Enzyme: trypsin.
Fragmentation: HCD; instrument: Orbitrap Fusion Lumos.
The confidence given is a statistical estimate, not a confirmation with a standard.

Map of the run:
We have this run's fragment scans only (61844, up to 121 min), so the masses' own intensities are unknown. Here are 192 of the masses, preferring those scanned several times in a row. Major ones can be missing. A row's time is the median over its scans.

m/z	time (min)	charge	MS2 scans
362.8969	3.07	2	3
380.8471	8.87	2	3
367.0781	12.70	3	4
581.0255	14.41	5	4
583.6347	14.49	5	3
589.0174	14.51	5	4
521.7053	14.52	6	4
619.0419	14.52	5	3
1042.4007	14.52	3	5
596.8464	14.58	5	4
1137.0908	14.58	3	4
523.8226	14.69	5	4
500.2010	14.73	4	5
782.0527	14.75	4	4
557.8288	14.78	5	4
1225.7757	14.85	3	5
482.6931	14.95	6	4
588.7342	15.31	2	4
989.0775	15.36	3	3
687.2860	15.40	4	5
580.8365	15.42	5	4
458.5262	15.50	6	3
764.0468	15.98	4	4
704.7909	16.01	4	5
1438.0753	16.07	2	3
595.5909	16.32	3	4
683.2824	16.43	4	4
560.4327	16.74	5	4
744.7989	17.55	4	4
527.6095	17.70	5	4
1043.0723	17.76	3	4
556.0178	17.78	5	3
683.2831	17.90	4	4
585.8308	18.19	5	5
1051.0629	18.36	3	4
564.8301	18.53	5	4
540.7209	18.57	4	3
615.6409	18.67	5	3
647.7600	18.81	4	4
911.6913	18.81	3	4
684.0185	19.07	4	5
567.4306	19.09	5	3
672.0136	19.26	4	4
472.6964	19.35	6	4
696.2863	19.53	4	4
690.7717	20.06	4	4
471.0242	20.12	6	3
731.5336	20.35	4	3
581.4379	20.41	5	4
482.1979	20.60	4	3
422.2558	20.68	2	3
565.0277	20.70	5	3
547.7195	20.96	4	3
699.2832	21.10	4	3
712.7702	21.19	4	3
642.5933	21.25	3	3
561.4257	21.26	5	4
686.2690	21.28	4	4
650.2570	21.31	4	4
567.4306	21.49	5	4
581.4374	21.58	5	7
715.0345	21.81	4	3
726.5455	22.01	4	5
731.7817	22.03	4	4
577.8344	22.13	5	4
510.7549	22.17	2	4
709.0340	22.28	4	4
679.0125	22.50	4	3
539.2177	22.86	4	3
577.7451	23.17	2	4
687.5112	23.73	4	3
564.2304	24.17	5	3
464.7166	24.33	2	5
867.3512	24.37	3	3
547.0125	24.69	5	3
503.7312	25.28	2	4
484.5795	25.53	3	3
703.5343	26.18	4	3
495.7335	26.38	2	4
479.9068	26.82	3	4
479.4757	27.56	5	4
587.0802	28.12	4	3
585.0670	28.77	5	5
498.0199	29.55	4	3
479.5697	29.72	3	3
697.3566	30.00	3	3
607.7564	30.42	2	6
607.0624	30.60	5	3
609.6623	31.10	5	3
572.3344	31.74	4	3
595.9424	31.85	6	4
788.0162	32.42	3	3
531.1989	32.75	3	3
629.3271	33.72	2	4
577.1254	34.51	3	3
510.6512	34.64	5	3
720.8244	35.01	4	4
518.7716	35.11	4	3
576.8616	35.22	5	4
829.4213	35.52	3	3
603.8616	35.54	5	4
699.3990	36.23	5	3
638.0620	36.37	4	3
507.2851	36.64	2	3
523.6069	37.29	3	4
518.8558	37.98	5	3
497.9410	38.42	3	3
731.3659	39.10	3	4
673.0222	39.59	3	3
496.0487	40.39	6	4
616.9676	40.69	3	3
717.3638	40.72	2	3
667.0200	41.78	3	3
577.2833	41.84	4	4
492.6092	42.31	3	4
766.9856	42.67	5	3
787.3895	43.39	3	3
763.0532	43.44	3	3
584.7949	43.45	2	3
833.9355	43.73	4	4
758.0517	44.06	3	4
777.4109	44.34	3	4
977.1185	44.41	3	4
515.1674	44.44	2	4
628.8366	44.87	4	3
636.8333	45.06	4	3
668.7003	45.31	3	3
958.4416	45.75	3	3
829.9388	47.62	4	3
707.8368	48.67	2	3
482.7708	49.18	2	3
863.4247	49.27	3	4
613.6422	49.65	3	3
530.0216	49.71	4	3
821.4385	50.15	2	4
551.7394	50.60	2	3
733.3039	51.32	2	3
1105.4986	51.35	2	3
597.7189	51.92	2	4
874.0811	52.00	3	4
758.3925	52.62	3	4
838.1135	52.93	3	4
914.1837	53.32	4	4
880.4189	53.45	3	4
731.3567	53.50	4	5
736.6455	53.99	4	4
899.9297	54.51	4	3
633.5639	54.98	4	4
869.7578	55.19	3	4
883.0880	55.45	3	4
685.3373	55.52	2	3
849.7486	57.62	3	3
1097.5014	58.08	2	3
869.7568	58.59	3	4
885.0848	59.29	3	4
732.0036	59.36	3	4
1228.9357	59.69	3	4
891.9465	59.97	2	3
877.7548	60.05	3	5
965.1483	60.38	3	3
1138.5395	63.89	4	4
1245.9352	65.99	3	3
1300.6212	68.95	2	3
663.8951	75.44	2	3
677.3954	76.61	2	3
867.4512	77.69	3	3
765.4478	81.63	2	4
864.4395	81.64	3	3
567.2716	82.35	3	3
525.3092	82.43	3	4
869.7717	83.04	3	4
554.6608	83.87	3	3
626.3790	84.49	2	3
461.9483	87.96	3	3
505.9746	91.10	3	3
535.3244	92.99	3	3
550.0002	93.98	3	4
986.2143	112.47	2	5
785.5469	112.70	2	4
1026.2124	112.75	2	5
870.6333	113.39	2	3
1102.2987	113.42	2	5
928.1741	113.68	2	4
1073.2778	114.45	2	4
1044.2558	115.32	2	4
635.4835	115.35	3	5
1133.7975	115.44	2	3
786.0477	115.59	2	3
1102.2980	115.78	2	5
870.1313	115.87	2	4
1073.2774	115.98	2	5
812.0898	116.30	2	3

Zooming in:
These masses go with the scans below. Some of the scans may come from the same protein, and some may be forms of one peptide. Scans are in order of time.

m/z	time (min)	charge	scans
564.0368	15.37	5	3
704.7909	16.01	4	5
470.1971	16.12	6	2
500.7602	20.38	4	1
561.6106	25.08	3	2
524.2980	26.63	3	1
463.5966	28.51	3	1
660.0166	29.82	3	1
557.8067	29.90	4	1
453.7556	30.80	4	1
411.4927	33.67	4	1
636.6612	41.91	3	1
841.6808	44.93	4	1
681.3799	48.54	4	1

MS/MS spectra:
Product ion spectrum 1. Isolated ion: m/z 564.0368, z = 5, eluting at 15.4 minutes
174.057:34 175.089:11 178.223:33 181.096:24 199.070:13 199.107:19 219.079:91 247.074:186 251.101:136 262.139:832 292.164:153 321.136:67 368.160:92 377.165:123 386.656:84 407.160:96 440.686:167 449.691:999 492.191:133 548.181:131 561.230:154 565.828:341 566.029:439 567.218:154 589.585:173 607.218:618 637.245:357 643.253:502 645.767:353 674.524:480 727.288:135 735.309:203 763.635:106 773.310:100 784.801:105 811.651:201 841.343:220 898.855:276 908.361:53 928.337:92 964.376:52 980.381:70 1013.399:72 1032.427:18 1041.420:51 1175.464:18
Peak labels: none made
Hits: no peptide assigned

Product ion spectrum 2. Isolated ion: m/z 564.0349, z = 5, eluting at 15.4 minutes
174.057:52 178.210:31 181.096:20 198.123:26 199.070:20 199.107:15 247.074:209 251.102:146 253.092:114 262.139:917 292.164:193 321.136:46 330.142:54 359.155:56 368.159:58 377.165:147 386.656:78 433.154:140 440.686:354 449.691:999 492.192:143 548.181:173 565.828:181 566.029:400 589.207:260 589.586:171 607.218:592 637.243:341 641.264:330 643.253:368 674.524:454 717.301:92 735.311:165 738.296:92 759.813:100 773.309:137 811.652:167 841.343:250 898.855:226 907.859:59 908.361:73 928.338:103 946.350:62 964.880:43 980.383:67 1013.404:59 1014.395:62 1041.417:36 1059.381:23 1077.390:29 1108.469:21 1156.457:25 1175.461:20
Peak labels: none made
Hits: unknown

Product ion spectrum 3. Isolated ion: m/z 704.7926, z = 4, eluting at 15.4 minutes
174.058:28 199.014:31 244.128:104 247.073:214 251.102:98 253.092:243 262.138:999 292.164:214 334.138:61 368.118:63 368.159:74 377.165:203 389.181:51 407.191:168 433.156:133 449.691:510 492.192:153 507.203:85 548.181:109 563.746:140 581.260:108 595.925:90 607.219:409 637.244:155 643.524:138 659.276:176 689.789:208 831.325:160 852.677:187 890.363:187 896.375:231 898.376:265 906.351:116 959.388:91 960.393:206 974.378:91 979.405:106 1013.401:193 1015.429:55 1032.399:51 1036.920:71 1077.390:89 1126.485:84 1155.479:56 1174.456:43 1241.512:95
Peak labels: none made
Hits: no confident match

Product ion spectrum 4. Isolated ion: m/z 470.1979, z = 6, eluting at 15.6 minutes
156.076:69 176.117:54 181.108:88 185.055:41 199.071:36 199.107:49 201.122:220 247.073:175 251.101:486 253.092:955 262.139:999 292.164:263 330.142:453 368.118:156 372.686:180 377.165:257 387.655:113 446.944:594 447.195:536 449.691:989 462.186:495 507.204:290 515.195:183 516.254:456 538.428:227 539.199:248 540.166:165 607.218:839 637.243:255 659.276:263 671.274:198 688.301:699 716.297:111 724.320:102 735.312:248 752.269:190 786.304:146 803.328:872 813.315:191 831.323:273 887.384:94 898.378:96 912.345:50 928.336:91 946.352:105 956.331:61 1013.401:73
Peak labels: none made
Hits: unidentified

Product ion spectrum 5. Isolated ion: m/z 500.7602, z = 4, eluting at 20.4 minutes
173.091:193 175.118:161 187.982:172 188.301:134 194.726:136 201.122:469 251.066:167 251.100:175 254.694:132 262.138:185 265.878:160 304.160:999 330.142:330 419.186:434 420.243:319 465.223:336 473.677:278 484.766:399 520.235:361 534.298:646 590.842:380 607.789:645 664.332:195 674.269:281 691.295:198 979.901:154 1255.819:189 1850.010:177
Peak labels:
304.160 → y2
534.298 → b10 2+
201.122 → a2
419.186 → y3
484.766 → b9 2+
590.842 → b11 2+
520.235 → y4
674.269 → y6-NH3
691.295 → y6
175.118 → y1
Hits:
  DLKANGNRVVLEGNTDER (prob. 90%)

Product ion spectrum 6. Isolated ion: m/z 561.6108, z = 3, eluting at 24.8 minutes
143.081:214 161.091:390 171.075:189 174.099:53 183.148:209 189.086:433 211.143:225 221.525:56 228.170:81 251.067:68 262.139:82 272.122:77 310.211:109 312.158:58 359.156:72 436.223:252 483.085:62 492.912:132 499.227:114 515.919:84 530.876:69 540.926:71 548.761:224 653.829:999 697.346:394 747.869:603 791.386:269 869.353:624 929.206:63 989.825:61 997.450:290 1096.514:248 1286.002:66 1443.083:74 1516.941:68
Peak labels:
747.869 → y12 2+
189.086 → b2
697.346 → y11 2+
161.091 → a2
791.386 → b8
171.075 → b2-H2O
262.139 → a3
272.122 → b3-H2O
Hits:
  TSTLVSDSPWRDYR (prob. 50%)
  other (prob. 50%)

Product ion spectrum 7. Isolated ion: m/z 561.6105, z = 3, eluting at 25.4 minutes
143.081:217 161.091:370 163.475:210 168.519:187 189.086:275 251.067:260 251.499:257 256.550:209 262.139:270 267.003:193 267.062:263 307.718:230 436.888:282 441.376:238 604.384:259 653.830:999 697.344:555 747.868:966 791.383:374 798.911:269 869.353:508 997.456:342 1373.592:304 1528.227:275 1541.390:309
Peak labels:
747.868 → y12 2+
697.344 → y11 2+
791.383 → b8
161.091 → a2
189.086 → b2
262.139 → a3
Hits:
  TSTLVSDSPWRDYR (prob. 45%)
  other (prob. 55%)

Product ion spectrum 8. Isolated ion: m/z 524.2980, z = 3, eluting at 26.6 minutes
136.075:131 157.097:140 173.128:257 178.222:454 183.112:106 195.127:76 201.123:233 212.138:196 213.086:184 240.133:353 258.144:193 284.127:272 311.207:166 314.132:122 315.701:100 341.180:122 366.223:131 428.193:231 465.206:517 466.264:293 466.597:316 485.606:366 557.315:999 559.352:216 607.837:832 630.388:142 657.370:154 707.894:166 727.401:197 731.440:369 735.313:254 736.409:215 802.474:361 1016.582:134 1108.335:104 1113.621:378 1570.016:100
Peak labels:
557.315 → y11 2+
607.837 → y12 2+
1113.621 → y11
731.440 → y7
802.474 → y8
240.133 → b3-H2O
201.123 → y2-NH3
559.352 → y5
736.409 → y15 2+
727.401 → y15-H2O 2+
258.144 → b3
213.086 → int. PD
707.894 → y14 2+
657.370 → y13 2+
630.388 → y6
157.097 → b2
1016.582 → y10
366.223 → y7 2+
314.132 → int. TPD
315.701 → y6 2+
Hits:
  VGTVTPDVATAVKNAK (prob. 99%)

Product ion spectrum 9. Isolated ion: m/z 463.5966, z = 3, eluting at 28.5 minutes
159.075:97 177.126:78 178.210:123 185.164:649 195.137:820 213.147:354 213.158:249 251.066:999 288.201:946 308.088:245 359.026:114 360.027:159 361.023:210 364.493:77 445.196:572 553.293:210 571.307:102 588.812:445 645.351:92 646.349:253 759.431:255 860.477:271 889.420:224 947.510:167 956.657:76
Peak labels:
288.201 → y2
185.164 → a2
588.812 → y11 2+
860.477 → y7
759.431 → y6
646.349 → y5
213.158 → b2
553.293 → y10 2+
947.510 → y8
159.075 → int. AS
645.351 → y12 2+
Hits:
  VLASASTLDKDLR (prob. 99%)

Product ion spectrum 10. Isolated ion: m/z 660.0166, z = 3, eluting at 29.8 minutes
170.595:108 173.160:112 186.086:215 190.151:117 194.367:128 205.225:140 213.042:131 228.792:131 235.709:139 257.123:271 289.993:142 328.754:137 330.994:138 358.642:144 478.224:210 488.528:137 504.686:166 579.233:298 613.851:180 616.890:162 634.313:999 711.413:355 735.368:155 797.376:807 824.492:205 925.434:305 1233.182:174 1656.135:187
Peak labels:
634.313 → y6
797.376 → y7
711.413 → b7
925.434 → y8
257.123 → b3
186.086 → b2
478.224 → y4
824.492 → b8
Hits:
  ANAVKQVLTQQYGVESSR (prob. 90%)

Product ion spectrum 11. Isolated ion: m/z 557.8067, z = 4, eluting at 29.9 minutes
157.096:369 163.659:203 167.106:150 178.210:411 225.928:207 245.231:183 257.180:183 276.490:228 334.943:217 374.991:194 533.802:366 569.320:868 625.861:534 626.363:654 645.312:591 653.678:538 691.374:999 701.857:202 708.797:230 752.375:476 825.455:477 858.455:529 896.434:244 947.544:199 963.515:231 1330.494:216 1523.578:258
Peak labels:
691.374 → y19 3+
569.320 → y11 2+
626.363 → y12 2+ 13C
653.678 → y18 3+
625.861 → y12 2+
858.455 → y16 2+
825.455 → y8
157.096 → b2
533.802 → y10 2+
Hits:
  GVLDKSSYQLALQHDVAAGKK (prob. 90%)

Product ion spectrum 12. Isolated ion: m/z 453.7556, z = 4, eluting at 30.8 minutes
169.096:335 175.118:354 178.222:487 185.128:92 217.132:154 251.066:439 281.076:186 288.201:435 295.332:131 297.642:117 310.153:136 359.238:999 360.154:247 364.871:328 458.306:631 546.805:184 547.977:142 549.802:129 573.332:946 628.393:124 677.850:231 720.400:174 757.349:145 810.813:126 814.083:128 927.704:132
Peak labels:
359.238 → y3
573.332 → y5
458.306 → y4
288.201 → y2
175.118 → y1
169.096 → b2
364.871 → b10 3+
360.154 → int. PFD
677.850 → b12 2+
546.805 → b10 2+
720.400 → y6
185.128 → int. AL
Hits:
  PAVKVKENEPFDVALR (prob. 90%)

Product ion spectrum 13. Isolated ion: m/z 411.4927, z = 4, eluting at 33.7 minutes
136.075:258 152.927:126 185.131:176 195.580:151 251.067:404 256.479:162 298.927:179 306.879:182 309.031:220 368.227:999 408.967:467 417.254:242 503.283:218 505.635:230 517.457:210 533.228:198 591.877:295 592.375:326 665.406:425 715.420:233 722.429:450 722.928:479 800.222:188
Peak labels:
722.928 → y12 2+ 13C
722.429 → y12 2+
665.406 → y11 2+
592.375 → y10 2+ 13C
591.877 → y10 2+
417.254 → y3
715.420 → y6
505.635 → y13 3+
Hits:
  AGANFLRVVGQIKNR (prob. 90%)

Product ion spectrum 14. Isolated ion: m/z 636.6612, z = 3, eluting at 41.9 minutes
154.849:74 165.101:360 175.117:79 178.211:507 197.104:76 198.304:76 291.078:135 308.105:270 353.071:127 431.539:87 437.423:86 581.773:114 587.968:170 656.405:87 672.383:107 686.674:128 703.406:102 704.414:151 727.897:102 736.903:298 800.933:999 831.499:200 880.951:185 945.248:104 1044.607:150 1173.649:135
Peak labels: none made
Hits: none found

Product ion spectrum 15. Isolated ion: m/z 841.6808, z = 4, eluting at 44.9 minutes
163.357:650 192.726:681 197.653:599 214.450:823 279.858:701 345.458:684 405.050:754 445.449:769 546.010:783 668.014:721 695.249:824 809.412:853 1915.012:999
Peak labels: none made
Hits: no confident match

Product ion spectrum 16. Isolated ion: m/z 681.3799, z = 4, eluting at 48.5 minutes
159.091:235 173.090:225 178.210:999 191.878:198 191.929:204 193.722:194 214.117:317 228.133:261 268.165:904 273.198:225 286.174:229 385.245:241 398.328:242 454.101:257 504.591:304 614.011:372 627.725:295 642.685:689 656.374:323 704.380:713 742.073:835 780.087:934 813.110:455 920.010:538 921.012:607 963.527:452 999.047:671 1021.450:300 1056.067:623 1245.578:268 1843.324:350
Peak labels:
780.087 → y21 3+
268.165 → b3-H2O
742.073 → y20 3+
704.380 → y19 3+
642.685 → y17 3+
999.047 → y18 2+
1056.067 → y19 2+
920.010 → y16 2+
813.110 → y22 3+
963.527 → y17 2+
656.374 → y5
214.117 → int. VN
228.133 → int. NL
385.245 → b4
286.174 → b3
173.090 → b2
Hits:
  ATIVNLNASPEERFAAVVALQKQPR (prob. 90%)

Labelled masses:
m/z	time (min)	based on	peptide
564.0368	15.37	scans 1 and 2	no label
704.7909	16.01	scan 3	no label
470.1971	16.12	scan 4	no label
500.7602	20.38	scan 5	DLKANGNRVVLEGNTDER
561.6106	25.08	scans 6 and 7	TSTLVSDSPWRDYR (uncertain)
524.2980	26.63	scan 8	VGTVTPDVATAVKNAK
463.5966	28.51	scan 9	VLASASTLDKDLR
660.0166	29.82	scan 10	ANAVKQVLTQQYGVESSR
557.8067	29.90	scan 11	GVLDKSSYQLALQHDVAAGKK
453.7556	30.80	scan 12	PAVKVKENEPFDVALR
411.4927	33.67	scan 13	AGANFLRVVGQIKNR
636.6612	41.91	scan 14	no label
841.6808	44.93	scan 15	no label
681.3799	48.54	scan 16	ATIVNLNASPEERFAAVVALQKQPR